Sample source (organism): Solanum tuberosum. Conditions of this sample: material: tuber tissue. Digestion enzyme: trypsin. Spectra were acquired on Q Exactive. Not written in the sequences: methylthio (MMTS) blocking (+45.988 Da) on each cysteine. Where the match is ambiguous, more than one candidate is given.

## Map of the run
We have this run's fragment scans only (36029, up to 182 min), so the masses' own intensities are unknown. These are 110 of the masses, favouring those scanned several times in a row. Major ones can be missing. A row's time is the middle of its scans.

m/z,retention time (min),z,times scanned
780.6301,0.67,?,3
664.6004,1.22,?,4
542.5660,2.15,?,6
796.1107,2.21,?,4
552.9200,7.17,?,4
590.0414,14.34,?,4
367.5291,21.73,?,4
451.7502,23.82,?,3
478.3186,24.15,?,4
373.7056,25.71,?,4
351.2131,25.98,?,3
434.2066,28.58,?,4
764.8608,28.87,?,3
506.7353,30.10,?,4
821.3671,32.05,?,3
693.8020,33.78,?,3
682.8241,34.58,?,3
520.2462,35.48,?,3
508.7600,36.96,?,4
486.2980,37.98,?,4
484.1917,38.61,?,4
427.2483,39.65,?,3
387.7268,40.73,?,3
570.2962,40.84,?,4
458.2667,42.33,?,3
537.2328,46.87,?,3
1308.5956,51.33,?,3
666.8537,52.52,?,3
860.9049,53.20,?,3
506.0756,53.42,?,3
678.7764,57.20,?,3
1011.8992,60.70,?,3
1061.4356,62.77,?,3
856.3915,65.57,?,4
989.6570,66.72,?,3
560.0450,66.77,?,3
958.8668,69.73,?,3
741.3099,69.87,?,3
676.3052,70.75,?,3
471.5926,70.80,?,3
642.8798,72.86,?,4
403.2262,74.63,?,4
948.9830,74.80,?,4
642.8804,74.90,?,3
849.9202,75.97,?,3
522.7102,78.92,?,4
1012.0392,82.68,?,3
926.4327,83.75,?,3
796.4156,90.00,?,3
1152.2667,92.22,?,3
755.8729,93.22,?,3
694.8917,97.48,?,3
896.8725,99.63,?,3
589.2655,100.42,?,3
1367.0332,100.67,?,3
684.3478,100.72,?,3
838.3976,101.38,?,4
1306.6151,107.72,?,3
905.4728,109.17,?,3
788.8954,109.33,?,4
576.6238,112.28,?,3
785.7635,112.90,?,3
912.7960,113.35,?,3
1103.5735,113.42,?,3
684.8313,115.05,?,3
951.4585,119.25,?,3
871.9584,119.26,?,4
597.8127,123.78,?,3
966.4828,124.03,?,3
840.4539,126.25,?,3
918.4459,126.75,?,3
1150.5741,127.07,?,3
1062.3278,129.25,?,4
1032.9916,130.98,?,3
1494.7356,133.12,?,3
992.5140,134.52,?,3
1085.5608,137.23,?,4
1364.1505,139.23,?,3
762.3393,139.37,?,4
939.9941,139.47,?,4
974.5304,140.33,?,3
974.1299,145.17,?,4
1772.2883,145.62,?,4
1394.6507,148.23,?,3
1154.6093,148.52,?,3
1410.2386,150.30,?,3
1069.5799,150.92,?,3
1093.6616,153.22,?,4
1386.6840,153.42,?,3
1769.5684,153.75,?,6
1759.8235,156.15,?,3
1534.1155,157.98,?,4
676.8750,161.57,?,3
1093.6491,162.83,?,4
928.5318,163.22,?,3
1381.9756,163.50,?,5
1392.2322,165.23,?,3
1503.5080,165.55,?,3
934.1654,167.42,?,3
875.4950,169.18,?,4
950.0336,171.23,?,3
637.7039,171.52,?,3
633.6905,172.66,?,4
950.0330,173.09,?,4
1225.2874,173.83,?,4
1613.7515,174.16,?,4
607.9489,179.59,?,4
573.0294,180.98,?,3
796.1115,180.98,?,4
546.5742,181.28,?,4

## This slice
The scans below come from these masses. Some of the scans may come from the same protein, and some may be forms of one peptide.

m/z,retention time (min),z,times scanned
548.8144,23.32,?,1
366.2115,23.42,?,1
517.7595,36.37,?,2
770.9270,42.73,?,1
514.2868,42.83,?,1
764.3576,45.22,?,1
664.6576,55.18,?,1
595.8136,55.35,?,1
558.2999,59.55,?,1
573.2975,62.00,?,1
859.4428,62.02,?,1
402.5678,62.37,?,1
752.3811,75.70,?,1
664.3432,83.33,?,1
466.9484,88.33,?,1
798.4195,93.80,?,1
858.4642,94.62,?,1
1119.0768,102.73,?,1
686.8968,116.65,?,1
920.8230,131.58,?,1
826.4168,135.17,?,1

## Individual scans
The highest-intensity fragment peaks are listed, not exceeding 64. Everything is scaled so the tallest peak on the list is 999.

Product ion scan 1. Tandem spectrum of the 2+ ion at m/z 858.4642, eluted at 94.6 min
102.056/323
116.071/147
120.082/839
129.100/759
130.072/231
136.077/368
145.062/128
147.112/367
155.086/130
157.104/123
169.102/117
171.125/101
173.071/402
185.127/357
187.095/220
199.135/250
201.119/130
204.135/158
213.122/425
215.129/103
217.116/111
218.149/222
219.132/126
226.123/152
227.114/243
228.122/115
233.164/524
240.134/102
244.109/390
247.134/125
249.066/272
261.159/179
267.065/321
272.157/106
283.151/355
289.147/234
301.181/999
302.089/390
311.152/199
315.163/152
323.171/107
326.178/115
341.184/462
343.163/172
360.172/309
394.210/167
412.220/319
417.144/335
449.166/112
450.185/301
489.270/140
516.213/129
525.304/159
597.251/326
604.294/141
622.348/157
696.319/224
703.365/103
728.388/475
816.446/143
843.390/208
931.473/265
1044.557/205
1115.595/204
Assignment: FLPDKAIDLVDEAAAK - 0.99
Peak labels: 120.082 = F immonium; 233.164 = a2; 728.388 = y14(2+); 341.184 = int(PDK); 147.112 = y1; 102.056 = E immonium; 412.220 = int(PDKA); 931.473 = y9; 218.149 = y2; 1044.557 = y10; 1115.595 = y11; 261.159 = b2; 343.163 = int(EAAA); 525.304 = int(PDKAI); 622.348 = y12(2+); 816.446 = y8; 604.294 = y6; 489.270 = y5; 272.157 = y3-17; 703.365 = y7

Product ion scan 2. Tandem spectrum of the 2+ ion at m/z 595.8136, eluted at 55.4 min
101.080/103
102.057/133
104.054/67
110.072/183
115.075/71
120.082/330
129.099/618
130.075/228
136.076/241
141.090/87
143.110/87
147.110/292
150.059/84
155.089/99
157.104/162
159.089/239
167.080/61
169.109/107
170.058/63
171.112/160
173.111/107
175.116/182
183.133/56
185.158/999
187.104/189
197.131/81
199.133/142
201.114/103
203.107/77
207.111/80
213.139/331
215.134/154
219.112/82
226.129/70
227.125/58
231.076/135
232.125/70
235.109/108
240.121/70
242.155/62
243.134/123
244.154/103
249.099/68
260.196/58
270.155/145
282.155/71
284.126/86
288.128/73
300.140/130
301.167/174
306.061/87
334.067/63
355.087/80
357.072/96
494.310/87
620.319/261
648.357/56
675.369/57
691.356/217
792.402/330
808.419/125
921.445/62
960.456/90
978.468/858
Assignment: VIGETAGSMLGR - 0.99
Peak labels: 978.468 = y10; 792.402 = y8; 620.319 = y6; 691.356 = y7; 175.116 = y1; 102.057 = E immonium; 960.456 = y10-18; 104.054 = M immonium; 921.445 = y9

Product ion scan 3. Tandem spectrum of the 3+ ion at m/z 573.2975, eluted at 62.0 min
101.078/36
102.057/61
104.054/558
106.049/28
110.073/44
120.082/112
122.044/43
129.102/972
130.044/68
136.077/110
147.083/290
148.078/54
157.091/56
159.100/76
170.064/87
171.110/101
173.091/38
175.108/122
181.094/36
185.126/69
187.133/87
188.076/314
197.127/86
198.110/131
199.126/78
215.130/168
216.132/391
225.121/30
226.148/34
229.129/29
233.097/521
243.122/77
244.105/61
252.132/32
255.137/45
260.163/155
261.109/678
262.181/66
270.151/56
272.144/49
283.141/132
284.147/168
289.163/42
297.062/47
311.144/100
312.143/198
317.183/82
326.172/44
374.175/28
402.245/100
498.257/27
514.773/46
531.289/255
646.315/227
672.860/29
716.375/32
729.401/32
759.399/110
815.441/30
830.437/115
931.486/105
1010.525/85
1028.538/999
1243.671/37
Assignment: MEITSKPTALDEINR - 0.99
Peak labels: 1028.538 = y9; 104.054 = M immonium; 233.097 = a2; 531.289 = y4; 646.315 = y5; 830.437 = y7; 759.399 = y6; 931.486 = y8; 402.245 = y3; 1010.525 = y9-18; 317.183 = int(TSK); 514.773 = y9(2+); 289.163 = y2; 1243.671 = y11; 729.401 = y13(2+); 672.860 = y12(2+); 374.175 = b3; 498.257 = int(PTALD)

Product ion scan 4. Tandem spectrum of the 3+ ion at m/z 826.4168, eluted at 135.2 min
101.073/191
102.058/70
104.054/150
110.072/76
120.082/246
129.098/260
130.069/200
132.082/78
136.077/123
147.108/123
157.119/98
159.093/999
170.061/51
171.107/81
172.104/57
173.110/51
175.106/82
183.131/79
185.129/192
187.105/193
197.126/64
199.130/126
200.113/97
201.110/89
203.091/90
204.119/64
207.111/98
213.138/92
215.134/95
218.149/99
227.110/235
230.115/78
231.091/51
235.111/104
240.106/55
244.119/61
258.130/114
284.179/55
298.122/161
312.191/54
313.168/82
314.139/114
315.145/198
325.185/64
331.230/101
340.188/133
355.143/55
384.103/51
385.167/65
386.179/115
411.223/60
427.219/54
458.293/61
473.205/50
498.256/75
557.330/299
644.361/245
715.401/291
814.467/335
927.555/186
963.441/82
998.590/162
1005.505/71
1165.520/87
Assignment: ITQQDFTEMAWQAIVASPEIAK - 0.90
Peak labels: 159.093 = W immonium; 814.467 = y8; 557.330 = y5; 715.401 = y7; 120.082 = F immonium; 644.361 = y6; 315.145 = int(WQ); 185.129 = int(AI); 927.555 = y9; 998.590 = y10; 104.054 = M immonium; 340.188 = int(PEI); 331.230 = y3; 218.149 = y2; 1165.520 = b10; 963.441 = b8; 230.115 = int(TQ); 197.126 = b2-18; 325.185 = b3-18; 411.223 = int(PEIA); 427.219 = int(SPEI)

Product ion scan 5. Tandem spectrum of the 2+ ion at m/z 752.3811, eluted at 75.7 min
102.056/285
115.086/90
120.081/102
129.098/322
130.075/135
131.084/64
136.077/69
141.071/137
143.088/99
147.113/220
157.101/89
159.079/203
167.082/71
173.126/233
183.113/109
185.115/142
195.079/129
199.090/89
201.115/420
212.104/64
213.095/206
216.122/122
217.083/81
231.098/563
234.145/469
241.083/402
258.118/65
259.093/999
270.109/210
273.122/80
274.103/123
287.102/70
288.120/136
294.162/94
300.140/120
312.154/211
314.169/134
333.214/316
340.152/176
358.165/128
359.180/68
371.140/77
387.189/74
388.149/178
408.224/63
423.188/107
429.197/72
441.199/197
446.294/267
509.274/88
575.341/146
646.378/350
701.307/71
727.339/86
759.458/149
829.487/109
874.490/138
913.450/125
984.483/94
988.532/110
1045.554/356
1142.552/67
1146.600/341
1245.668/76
Assignment: EEVTGNDIAEIVSK - 0.99
Peak labels: 259.093 = b2; 231.098 = a2; 234.145 = y2; 241.083 = b2-18; 1045.554 = y10; 646.378 = y6; 1146.600 = y11; 333.214 = y3; 102.056 = a1; 446.294 = y4; 147.113 = y1; 441.199 = b4-18; 388.149 = int(TGND); 340.152 = b3-18; 759.458 = y7; 575.341 = y5; 874.490 = y8; 314.169 = int(IAE); 358.165 = b3; 988.532 = y9; 273.122 = int(TGN); 1245.668 = y12; 387.189 = int(EVTG); 429.197 = int(DIAE)

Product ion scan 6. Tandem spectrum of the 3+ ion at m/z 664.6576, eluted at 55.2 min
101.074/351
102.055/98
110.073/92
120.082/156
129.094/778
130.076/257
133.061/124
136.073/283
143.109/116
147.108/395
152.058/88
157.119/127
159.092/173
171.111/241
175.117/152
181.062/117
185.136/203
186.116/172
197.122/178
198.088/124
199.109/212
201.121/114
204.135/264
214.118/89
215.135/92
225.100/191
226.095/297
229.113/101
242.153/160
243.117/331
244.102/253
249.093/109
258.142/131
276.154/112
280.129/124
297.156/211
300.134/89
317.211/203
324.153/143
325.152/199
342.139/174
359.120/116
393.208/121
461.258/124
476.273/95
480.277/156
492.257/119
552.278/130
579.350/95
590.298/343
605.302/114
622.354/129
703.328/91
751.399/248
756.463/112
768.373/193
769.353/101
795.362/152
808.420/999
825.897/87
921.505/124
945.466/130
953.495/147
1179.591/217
Assignment: QNVIDQDPEGKYESLEK - 0.90
Peak labels: 590.298 = y10(2+); 1179.591 = y10; 325.152 = b3-17; 768.373 = y6; 225.100 = b2-18; 186.116 = y3-18(2+); 795.362 = b7-18; 953.495 = y8; 258.142 = y2-18; 552.278 = b5-18; 359.120 = int(DQD); 276.154 = y2; 769.353 = y13(2+); 102.055 = E immonium; 476.273 = y4; 703.328 = y12-17(2+); 825.897 = y14(2+)

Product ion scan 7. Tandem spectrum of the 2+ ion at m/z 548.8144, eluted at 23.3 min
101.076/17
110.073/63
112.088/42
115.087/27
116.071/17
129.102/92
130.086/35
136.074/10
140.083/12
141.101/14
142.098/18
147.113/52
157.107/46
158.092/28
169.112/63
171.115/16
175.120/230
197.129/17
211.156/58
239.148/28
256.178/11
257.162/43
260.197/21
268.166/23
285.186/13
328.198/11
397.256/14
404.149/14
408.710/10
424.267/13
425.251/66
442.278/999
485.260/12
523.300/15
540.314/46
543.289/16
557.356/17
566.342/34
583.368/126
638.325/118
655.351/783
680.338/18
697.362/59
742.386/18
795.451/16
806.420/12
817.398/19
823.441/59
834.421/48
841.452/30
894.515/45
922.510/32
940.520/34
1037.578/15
Assignment: RVVGQDPAVR - 0.99
Peak labels: 442.278 = y4; 655.351 = b6; 175.120 = y1; 638.325 = b6-17; 425.251 = y4-17; 823.441 = b8; 157.107 = y1-18; 894.515 = a9; 257.162 = y2-17; 112.088 = R-17 immonium; 940.520 = y9; 922.510 = b9; 841.452 = y8; 158.092 = y1-17; 239.148 = b2-17; 268.166 = int(PAV); 742.386 = y7; 795.451 = a8; 171.115 = int(AV); 523.300 = b5-17; 424.267 = y4-18; 806.420 = b8-17; 256.178 = b2; 328.198 = y3-17

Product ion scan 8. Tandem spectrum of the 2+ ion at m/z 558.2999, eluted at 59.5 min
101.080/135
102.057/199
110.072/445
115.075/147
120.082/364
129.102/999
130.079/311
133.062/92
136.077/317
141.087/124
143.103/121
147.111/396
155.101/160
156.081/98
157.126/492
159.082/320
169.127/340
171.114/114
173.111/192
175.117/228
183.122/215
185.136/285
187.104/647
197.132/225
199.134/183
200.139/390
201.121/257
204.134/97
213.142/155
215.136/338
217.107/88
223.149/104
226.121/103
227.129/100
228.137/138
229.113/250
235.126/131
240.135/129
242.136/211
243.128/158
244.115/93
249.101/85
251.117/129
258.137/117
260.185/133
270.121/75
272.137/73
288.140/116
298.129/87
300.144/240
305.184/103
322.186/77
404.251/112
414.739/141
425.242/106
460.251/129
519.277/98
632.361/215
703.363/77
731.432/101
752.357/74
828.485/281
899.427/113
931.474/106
Assignment: AIDLVDEAAAK - 0.40
Peak labels: 129.102 = y1-18; 147.111 = y1; 200.139 = y2-18; 201.121 = y2-17; 931.474 = y9; 703.363 = y7

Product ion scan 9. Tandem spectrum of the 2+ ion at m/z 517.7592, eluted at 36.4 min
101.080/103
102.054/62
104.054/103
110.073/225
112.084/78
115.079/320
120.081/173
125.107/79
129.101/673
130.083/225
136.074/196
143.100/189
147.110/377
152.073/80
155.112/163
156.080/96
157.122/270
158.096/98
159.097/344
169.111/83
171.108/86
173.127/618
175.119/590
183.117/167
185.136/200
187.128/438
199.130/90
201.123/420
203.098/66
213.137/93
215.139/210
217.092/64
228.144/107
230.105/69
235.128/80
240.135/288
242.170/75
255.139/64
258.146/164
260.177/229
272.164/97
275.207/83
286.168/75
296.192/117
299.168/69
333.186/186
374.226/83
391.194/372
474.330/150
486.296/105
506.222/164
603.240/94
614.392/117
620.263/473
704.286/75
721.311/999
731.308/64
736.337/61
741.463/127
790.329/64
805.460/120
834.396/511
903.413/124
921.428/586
Assignment: LSLTNDTDR - 0.99
Peak labels: 721.311 = y6; 173.127 = a2; 175.119 = y1; 921.428 = y8; 834.396 = y7; 620.263 = y5; 201.123 = b2; 391.194 = y3; 506.222 = y4; 903.413 = y8-18; 603.240 = y5-17; 704.286 = y6-17

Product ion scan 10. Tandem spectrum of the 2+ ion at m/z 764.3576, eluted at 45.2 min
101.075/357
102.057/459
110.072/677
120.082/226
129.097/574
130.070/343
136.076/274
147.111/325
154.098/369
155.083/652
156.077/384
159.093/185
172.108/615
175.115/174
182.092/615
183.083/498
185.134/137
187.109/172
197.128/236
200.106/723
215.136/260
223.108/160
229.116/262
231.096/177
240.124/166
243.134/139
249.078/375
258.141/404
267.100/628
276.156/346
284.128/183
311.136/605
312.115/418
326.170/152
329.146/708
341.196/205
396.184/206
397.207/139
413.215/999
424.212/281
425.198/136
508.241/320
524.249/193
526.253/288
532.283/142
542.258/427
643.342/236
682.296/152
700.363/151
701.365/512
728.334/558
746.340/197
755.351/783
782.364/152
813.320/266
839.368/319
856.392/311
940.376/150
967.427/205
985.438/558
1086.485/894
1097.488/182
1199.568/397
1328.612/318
Assignment: QAELTEQWEHEK - 0.99
Peak labels: 413.215 = y3; 1086.485 = y8; 755.351 = parent-18(2+); 200.106 = b2; 329.146 = b3; 110.072 = H immonium; 182.092 = b2-18; 172.108 = a2; 311.136 = b3-18; 985.438 = y7; 728.334 = y5; 542.258 = y4; 1199.568 = y9; 276.156 = y2; 147.111 = y1; 839.368 = y6-17; 1328.612 = y10; 856.392 = y6; 526.253 = b5-17; 396.184 = y3-17; 967.427 = y7-18; 524.249 = y4-18; 159.093 = W immonium; 1097.488 = b9-18; 231.096 = int(TE); 682.296 = b11-18(2+); 782.364 = b7-18; 243.134 = int(EL)

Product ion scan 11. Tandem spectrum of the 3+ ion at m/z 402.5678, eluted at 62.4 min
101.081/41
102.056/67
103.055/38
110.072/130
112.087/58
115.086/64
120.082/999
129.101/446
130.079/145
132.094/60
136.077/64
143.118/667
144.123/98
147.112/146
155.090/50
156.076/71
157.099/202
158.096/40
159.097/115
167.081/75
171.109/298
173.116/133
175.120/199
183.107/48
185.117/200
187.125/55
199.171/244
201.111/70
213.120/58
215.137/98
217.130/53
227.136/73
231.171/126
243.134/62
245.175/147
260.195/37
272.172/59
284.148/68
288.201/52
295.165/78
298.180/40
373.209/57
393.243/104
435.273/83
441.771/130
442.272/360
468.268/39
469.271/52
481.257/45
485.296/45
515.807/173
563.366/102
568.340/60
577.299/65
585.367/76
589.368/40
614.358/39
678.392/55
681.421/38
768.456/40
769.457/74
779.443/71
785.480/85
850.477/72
Assignment: LLEATDKFIR - 0.99
Peak labels: 120.082 = F immonium; 175.120 = y1; 563.366 = y4; 435.273 = y3; 850.477 = y7; 779.443 = y6; 102.056 = E immonium; 112.087 = R-17 immonium; 678.392 = y5; 288.201 = y2; 481.257 = y8-18(2+)

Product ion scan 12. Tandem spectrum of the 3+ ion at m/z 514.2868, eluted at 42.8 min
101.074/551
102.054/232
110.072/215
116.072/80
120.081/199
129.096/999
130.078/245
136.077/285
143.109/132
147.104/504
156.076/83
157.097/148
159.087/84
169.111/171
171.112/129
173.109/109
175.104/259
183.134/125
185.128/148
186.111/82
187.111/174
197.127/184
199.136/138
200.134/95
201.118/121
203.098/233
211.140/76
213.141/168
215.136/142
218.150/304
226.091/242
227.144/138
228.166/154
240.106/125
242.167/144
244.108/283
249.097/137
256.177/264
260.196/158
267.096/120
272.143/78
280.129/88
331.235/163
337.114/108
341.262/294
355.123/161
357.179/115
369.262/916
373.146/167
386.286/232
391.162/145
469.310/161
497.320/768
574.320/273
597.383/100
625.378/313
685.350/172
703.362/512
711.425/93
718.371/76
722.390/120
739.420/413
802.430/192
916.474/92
Assignment: RVIQQNVENELAK - 0.99
Peak labels: 369.262 = b3; 497.320 = b4; 703.362 = y6; 739.420 = b6; 625.378 = b5; 218.150 = y2; 341.262 = a3; 574.320 = y5; 256.177 = b2; 102.054 = E immonium; 120.081 = b2-17(2+); 802.430 = y7; 685.350 = y6-18; 331.235 = y3; 722.390 = b6-17; 357.179 = int(NEL); 597.383 = a5; 711.425 = a6; 916.474 = y8

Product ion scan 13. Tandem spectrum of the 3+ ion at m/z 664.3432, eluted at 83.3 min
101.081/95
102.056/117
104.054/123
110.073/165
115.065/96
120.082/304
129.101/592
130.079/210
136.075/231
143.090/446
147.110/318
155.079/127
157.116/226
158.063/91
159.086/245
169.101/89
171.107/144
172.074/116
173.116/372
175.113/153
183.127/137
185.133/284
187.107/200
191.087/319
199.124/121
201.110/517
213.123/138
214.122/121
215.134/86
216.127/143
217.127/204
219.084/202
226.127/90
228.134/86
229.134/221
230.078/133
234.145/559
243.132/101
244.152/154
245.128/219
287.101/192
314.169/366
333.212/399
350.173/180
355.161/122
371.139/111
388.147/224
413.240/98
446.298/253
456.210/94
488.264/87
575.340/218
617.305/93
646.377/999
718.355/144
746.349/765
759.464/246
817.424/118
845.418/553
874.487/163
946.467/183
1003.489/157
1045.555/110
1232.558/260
Against scan 5, the neutral mass is about 487.26 Da heavier. Shared peaks include scan 5's y2, y3, y4, y5, y6, y7, y8 and y10. Shifted by that mass: that scan's b2 to 746.349 (b6 here), b3 to 845.418 (b7 here).
Assignment: SMLREEVTGNDIAEIVSK - 0.99
Peak labels: 646.377 = y6; 746.349 = b6; 129.101 = y1-18; 234.145 = y2; 845.418 = b7; 333.212 = y3; 314.169 = int(IAE); 191.087 = a2; 147.110 = y1; 1232.558 = b11; 446.298 = y4; 759.464 = y7; 388.147 = int(TGND); 575.340 = y5; 187.107 = int(VS); 287.101 = int(GND); 946.467 = b8; 874.487 = y8; 1003.489 = b9; 718.355 = a6; 230.078 = int(ND); 104.054 = M immonium; 817.424 = a7; 102.056 = E immonium; 1045.555 = y10; 243.132 = int(EI); 413.240 = int(AEIV); 617.305 = b5; 488.264 = b4

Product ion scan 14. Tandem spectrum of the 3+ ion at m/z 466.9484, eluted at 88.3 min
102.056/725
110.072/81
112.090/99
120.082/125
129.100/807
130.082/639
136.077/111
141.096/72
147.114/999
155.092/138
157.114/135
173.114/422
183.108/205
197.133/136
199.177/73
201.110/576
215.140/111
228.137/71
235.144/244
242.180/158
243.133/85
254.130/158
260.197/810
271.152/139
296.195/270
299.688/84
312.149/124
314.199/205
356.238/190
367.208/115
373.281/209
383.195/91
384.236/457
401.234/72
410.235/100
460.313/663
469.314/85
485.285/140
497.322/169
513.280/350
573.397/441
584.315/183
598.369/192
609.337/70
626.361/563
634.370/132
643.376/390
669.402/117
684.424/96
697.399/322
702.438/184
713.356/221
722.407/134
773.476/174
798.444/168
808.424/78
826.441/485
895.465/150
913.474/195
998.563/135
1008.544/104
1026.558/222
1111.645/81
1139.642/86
Assignment: LNRLEAELSLLK - 0.99
Peak labels: 147.114 = y1; 260.197 = y2; 102.056 = E immonium; 460.313 = y4; 626.361 = b5; 826.441 = b7; 384.236 = b3; 573.397 = y5; 643.376 = y11(2+); 513.280 = int(NRLE); 697.399 = b6; 1026.558 = b9; 373.281 = y3; 598.369 = a5; 356.238 = a3; 702.438 = y6; 773.476 = y7; 497.322 = b4; 798.444 = a7; 271.152 = int(NR); 998.563 = a9; 634.370 = y11-18(2+); 669.402 = a6; 367.208 = b3-17; 215.140 = int(LE-28); 1008.544 = b9-18; 684.424 = y6-18; 1139.642 = b10; 243.133 = int(LE); 1111.645 = a10; 808.424 = b7-18; 228.137 = b2; 609.337 = b5-17

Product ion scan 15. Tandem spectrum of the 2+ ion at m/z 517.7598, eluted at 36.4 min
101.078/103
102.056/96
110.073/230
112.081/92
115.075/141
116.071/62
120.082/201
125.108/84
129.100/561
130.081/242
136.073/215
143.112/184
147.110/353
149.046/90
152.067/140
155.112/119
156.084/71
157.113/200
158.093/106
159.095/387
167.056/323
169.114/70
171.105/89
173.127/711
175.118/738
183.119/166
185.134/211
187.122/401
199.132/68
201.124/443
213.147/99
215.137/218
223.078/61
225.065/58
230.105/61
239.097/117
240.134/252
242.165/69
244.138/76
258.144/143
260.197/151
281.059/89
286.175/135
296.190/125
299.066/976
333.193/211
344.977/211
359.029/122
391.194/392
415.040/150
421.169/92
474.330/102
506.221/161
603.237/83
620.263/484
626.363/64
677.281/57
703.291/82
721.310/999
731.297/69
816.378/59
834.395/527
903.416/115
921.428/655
Same precursor as scan 9 and at about the same time. Shared peaks include scan 9's b2, y1, y3, y4, y5, y6, y7 and y8.
Assignment: LSLTNDTDR - 0.99
Peak labels: 721.310 = y6; 175.118 = y1; 173.127 = a2; 921.428 = y8; 834.395 = y7; 620.263 = y5; 201.124 = b2; 391.194 = y3; 506.221 = y4; 903.416 = y8-18; 158.093 = y1-17; 603.237 = y5-17; 816.378 = y7-18

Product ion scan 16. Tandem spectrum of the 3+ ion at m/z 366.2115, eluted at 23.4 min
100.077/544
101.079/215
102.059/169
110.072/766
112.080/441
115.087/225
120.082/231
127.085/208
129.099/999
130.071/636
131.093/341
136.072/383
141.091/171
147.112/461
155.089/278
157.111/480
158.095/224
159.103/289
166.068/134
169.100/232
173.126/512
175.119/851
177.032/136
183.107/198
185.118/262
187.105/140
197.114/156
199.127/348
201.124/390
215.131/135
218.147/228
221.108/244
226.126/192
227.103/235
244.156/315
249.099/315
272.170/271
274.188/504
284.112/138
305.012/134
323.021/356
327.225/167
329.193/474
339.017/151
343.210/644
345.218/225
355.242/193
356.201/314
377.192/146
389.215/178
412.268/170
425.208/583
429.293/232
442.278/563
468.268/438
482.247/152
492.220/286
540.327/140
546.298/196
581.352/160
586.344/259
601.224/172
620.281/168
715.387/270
Assignment: RVVGQDPAVR - 0.90
Peak labels: 175.119 = y1; 442.278 = y4; 274.188 = y2; 158.095 = y1-17; 355.242 = b3; 412.268 = b4; 540.327 = b5

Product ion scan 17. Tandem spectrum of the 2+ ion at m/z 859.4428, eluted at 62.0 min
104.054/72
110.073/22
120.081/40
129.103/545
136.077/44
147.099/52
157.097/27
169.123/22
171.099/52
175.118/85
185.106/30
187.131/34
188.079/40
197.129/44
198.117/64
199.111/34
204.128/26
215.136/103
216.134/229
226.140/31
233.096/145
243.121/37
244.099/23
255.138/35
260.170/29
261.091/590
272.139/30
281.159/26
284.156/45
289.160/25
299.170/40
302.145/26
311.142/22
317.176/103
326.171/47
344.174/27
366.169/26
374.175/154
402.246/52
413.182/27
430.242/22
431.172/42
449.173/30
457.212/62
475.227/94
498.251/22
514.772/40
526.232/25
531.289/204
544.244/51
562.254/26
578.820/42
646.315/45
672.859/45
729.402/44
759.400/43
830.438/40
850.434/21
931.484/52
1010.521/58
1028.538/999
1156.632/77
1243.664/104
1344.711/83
Same neutral mass as scan 3, in a different charge state and at about the same time. The peaks in common include that scan's y6, y7, y8, y9, y9(2+), y11, y12(2+) and y13(2+).
Assignment: MEITSKPTALDEINR - 0.99
Peak labels: 1028.538 = y9; 261.091 = b2; 216.134 = int(SK); 531.289 = y4; 374.175 = b3; 233.096 = a2; 1243.664 = y11; 475.227 = b4; 175.118 = y1; 1344.711 = y12; 1156.632 = y10; 104.054 = M immonium; 457.212 = b4-18; 1010.521 = y9-18; 931.484 = y8; 402.246 = y3; 544.244 = b5-18; 646.315 = y5; 672.859 = y12(2+); 729.402 = y13(2+); 759.400 = y6; 578.820 = y10(2+); 830.438 = y7; 514.772 = y9(2+); 562.254 = b5; 289.160 = y2; 850.434 = parent-18(2+)

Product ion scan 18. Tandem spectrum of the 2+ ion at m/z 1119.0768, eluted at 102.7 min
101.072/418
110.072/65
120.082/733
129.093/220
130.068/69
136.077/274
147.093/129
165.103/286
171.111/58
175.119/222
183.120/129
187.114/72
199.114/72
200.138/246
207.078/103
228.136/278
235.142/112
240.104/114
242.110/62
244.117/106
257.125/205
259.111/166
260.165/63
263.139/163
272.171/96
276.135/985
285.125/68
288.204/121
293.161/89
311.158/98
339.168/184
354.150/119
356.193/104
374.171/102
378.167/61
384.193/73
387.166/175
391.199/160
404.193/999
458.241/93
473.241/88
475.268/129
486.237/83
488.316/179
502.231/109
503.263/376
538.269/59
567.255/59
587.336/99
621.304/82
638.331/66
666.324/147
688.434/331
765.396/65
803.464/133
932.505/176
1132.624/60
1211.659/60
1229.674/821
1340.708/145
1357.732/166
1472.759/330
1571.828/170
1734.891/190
Assignment: FQQVYVDQPTVEDTVSILR - 0.99
Peak labels: 404.193 = b3; 276.135 = b2; 1229.674 = y11; 120.082 = F immonium; 101.072 = Q immonium; 503.263 = b4; 688.434 = y6; 1472.759 = y13; 228.136 = int(QV); 136.077 = Y immonium; 200.138 = int(QV-28); 175.119 = y1; 257.125 = int(QQ); 1734.891 = y15; 488.316 = y4; 932.505 = y8; 387.166 = b3-17; 1571.828 = y14; 259.111 = b2-17; 1357.732 = y12; 263.139 = int(VY); 391.199 = int(QVY); 666.324 = b5; 1340.708 = y12-17; 803.464 = y7; 475.268 = a4; 288.204 = y2; 235.142 = int(VY-28); 356.193 = int(QQV); 486.237 = b4-17; 638.331 = a5; 765.396 = b6; 378.167 = int(YVD); 1211.659 = y11-18; 1132.624 = y10

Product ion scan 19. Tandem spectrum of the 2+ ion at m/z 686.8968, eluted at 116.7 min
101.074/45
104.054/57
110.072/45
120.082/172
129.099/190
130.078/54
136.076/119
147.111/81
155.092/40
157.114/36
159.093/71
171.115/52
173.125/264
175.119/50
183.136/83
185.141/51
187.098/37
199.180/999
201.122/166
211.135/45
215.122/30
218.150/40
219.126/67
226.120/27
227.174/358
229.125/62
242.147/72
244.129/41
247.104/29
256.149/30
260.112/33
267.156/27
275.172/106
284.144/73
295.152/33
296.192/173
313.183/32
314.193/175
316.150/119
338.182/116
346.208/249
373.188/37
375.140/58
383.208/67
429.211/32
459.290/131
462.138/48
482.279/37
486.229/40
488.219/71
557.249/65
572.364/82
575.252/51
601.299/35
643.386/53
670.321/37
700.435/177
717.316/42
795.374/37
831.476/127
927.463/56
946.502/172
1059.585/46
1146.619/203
Assignment: LISLDMGALIAGAK - 0.60 / LISLDMGALLAGAK - 0.35
Peak labels under the best match: 199.180 = a2; 227.174 = b2; 346.208 = y4; 1146.619 = y12; 700.435 = y8; 946.502 = y10; 201.122 = y2-17; 459.290 = y5; 831.476 = y9; 316.150 = int(SLD); 275.172 = y3; 147.111 = y1; 104.054 = M immonium; 1059.585 = y11; 218.150 = y2; 373.188 = int(MGAL)

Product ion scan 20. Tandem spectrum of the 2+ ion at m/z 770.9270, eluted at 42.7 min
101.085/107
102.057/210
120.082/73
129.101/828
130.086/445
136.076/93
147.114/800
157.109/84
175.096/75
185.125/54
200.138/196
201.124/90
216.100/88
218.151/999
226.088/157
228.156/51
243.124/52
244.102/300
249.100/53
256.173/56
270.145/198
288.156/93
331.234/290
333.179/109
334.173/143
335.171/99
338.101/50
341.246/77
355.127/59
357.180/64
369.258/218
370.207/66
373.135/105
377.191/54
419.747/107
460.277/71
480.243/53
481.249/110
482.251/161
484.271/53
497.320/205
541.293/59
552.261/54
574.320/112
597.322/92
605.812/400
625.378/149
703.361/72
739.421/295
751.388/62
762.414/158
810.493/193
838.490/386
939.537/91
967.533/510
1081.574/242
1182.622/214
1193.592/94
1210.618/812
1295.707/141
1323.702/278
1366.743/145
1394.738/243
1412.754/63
The same neutral mass as scan 12, in a different charge state and at about the same time. Shared peaks include that scan's b3, b4, b5, b6, y2, y3, y5 and y6.
Assignment: RVIQQNVENELAK - 0.99
Peak labels: 218.151 = y2; 129.101 = y1-18; 1210.618 = b10; 147.114 = y1; 967.533 = b8; 130.086 = y1-17; 605.812 = b10(2+); 838.490 = b7; 739.421 = b6; 331.234 = y3; 1323.702 = b11; 1394.738 = b12; 1081.574 = b9; 369.258 = b3; 1182.622 = a10; 497.320 = b4; 200.138 = y2-18; 810.493 = a7; 762.414 = parent-17(2+); 625.378 = b5; 1366.743 = y12-18; 1295.707 = a11; 574.320 = y5; 419.747 = b7(2+); 373.135 = int(ENE); 1193.592 = b10-17; 939.537 = a8; 201.124 = y2-17; 703.361 = y6; 460.277 = y4; 370.207 = int(IQQ); 357.180 = int(NEL); 541.293 = b9(2+); 355.127 = int(ENE-18); 484.271 = b8(2+)

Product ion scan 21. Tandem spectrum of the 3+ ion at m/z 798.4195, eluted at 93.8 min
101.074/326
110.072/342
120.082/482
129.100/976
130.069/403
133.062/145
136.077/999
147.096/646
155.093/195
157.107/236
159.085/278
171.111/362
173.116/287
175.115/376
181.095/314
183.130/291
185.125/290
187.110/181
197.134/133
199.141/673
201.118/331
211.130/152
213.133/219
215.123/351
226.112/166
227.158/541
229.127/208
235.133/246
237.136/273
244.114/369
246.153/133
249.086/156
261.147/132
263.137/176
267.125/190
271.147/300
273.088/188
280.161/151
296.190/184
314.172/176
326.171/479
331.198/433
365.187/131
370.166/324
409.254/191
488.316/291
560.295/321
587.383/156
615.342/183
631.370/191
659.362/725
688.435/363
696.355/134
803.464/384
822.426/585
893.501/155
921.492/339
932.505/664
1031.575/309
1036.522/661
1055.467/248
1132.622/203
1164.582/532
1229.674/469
Against scan 18, the neutral mass is about 156.10 Da heavier. The peaks in common include that scan's y4, y6, y7, y8, y10 and y11. Shifted by that mass: that scan's b3 to 560.295 (b4 here), b4 to 659.362 (b5 here), b5 to 822.426 (b6 here), b6 to 921.492 (b7 here).
Assignment: RFQQVYVDQPTVEDTVSILR - 0.99
Peak labels: 136.077 = Y immonium; 659.362 = b5; 932.505 = y8; 1036.522 = b8; 822.426 = b6; 1164.582 = b9; 120.082 = F immonium; 1229.674 = y11; 803.464 = y7; 688.435 = y6; 921.492 = b7; 560.295 = b4; 1031.575 = y9; 488.316 = y4; 157.107 = y1-18; 1132.622 = y10; 631.370 = a5; 615.342 = y11(2+); 587.383 = y5; 893.501 = a7

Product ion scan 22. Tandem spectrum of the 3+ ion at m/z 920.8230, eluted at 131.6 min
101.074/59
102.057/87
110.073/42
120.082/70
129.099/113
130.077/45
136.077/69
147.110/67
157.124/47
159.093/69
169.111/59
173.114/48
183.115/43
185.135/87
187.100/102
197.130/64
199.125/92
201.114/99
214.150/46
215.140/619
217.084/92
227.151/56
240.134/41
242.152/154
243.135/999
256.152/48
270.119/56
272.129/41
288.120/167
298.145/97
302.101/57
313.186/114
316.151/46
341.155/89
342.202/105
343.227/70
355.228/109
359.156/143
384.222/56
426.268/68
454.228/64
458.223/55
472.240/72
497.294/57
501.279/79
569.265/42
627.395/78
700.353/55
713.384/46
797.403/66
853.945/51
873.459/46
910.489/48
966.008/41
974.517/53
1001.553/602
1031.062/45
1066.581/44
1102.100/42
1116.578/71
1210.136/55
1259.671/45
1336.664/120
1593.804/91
Assignment: IEVSEAAIQLLGSLGYDPNYGARPVK - 0.99
Peak labels: 243.135 = b2; 215.140 = a2; 1001.553 = y9; 288.120 = int(SEA); 242.152 = int(IQ); 359.156 = int(SEAA); 1336.664 = y12; 313.186 = int(AIQ); 342.202 = b3; 217.084 = int(SE); 1593.804 = y15; 102.057 = E immonium; 501.279 = y9(2+); 627.395 = y6; 1116.578 = y10; 136.077 = Y immonium; 426.268 = int(AIQL); 147.110 = y1; 797.403 = y15(2+); 197.130 = int(PV); 384.222 = int(AAIQ); 1210.136 = y23(2+); 700.353 = b7; 974.517 = y18(2+); 853.945 = y16(2+); 910.489 = y17(2+); 316.151 = int(EVS); 1031.062 = y19(2+); 1259.671 = y24(2+); 1066.581 = y20(2+); 1102.100 = y21(2+); 966.008 = y18-17(2+)

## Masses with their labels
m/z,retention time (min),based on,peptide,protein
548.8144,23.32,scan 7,RVVGQDPAVR,Heat shock protein (M0ZM32)
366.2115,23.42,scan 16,RVVGQDPAVR,Heat shock protein (M0ZM32)
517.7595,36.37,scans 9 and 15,LSLTNDTDR,Heat shock protein (M0ZM32)
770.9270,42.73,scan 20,RVIQQNVENELAK,Heat shock protein (M0ZM32)
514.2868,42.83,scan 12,RVIQQNVENELAK,Heat shock protein (M0ZM32)
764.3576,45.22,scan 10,QAELTEQWEHEK,Heat shock protein (M0ZM32)
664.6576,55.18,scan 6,QNVIDQDPEGKYESLEK,Heat shock protein (M0ZM32)
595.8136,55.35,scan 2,VIGETAGSMLGR,Heat shock protein (M0ZM32)
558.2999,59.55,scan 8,AIDLVDEAAAK (only a guess),"Heat shock protein (M0ZM32), if the peptide is right"
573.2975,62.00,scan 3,MEITSKPTALDEINR,Heat shock protein (M0ZM32)
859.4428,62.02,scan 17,MEITSKPTALDEINR,Heat shock protein (M0ZM32)
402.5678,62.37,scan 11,LLEATDKFIR,Heat shock protein (M0ZM32)
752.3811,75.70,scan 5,EEVTGNDIAEIVSK,Heat shock protein (M0ZM32)
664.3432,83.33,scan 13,SMLREEVTGNDIAEIVSK,Heat shock protein (M0ZM32)
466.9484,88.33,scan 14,LNRLEAELSLLK,Heat shock protein (M0ZM32)
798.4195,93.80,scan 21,RFQQVYVDQPTVEDTVSILR,Heat shock protein (M0ZM32)
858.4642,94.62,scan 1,FLPDKAIDLVDEAAAK,Heat shock protein (M0ZM32)
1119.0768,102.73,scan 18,FQQVYVDQPTVEDTVSILR,Heat shock protein (M0ZM32)
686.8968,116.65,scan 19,LISLDMGALIAGAK (I or L uncertain),Heat shock protein (M0ZM32)
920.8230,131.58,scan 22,IEVSEAAIQLLGSLGYDPNYGARPVK,Heat shock protein (M0ZM32)
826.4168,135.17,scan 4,ITQQDFTEMAWQAIVASPEIAK,Heat shock protein (M0ZM32)

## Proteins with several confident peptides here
- Scans 1, 2, 3, 4, 5, 6, 7, 9, 10, 11, 12, 13, 14, 15, 16, 17, 18, 19, 20, 21 and 22: 17 peptides of Heat shock protein (LOC102592268, M0ZM32). These scans cover residues 84-105, 143-152, 157-168, 230-246, 320-333, 415-434, 468-483, 486-500, 510-518, 524-535, 538-549, 612-629, 656-665 and 886-924 of its 979 residues. Scan 8 may belong here too.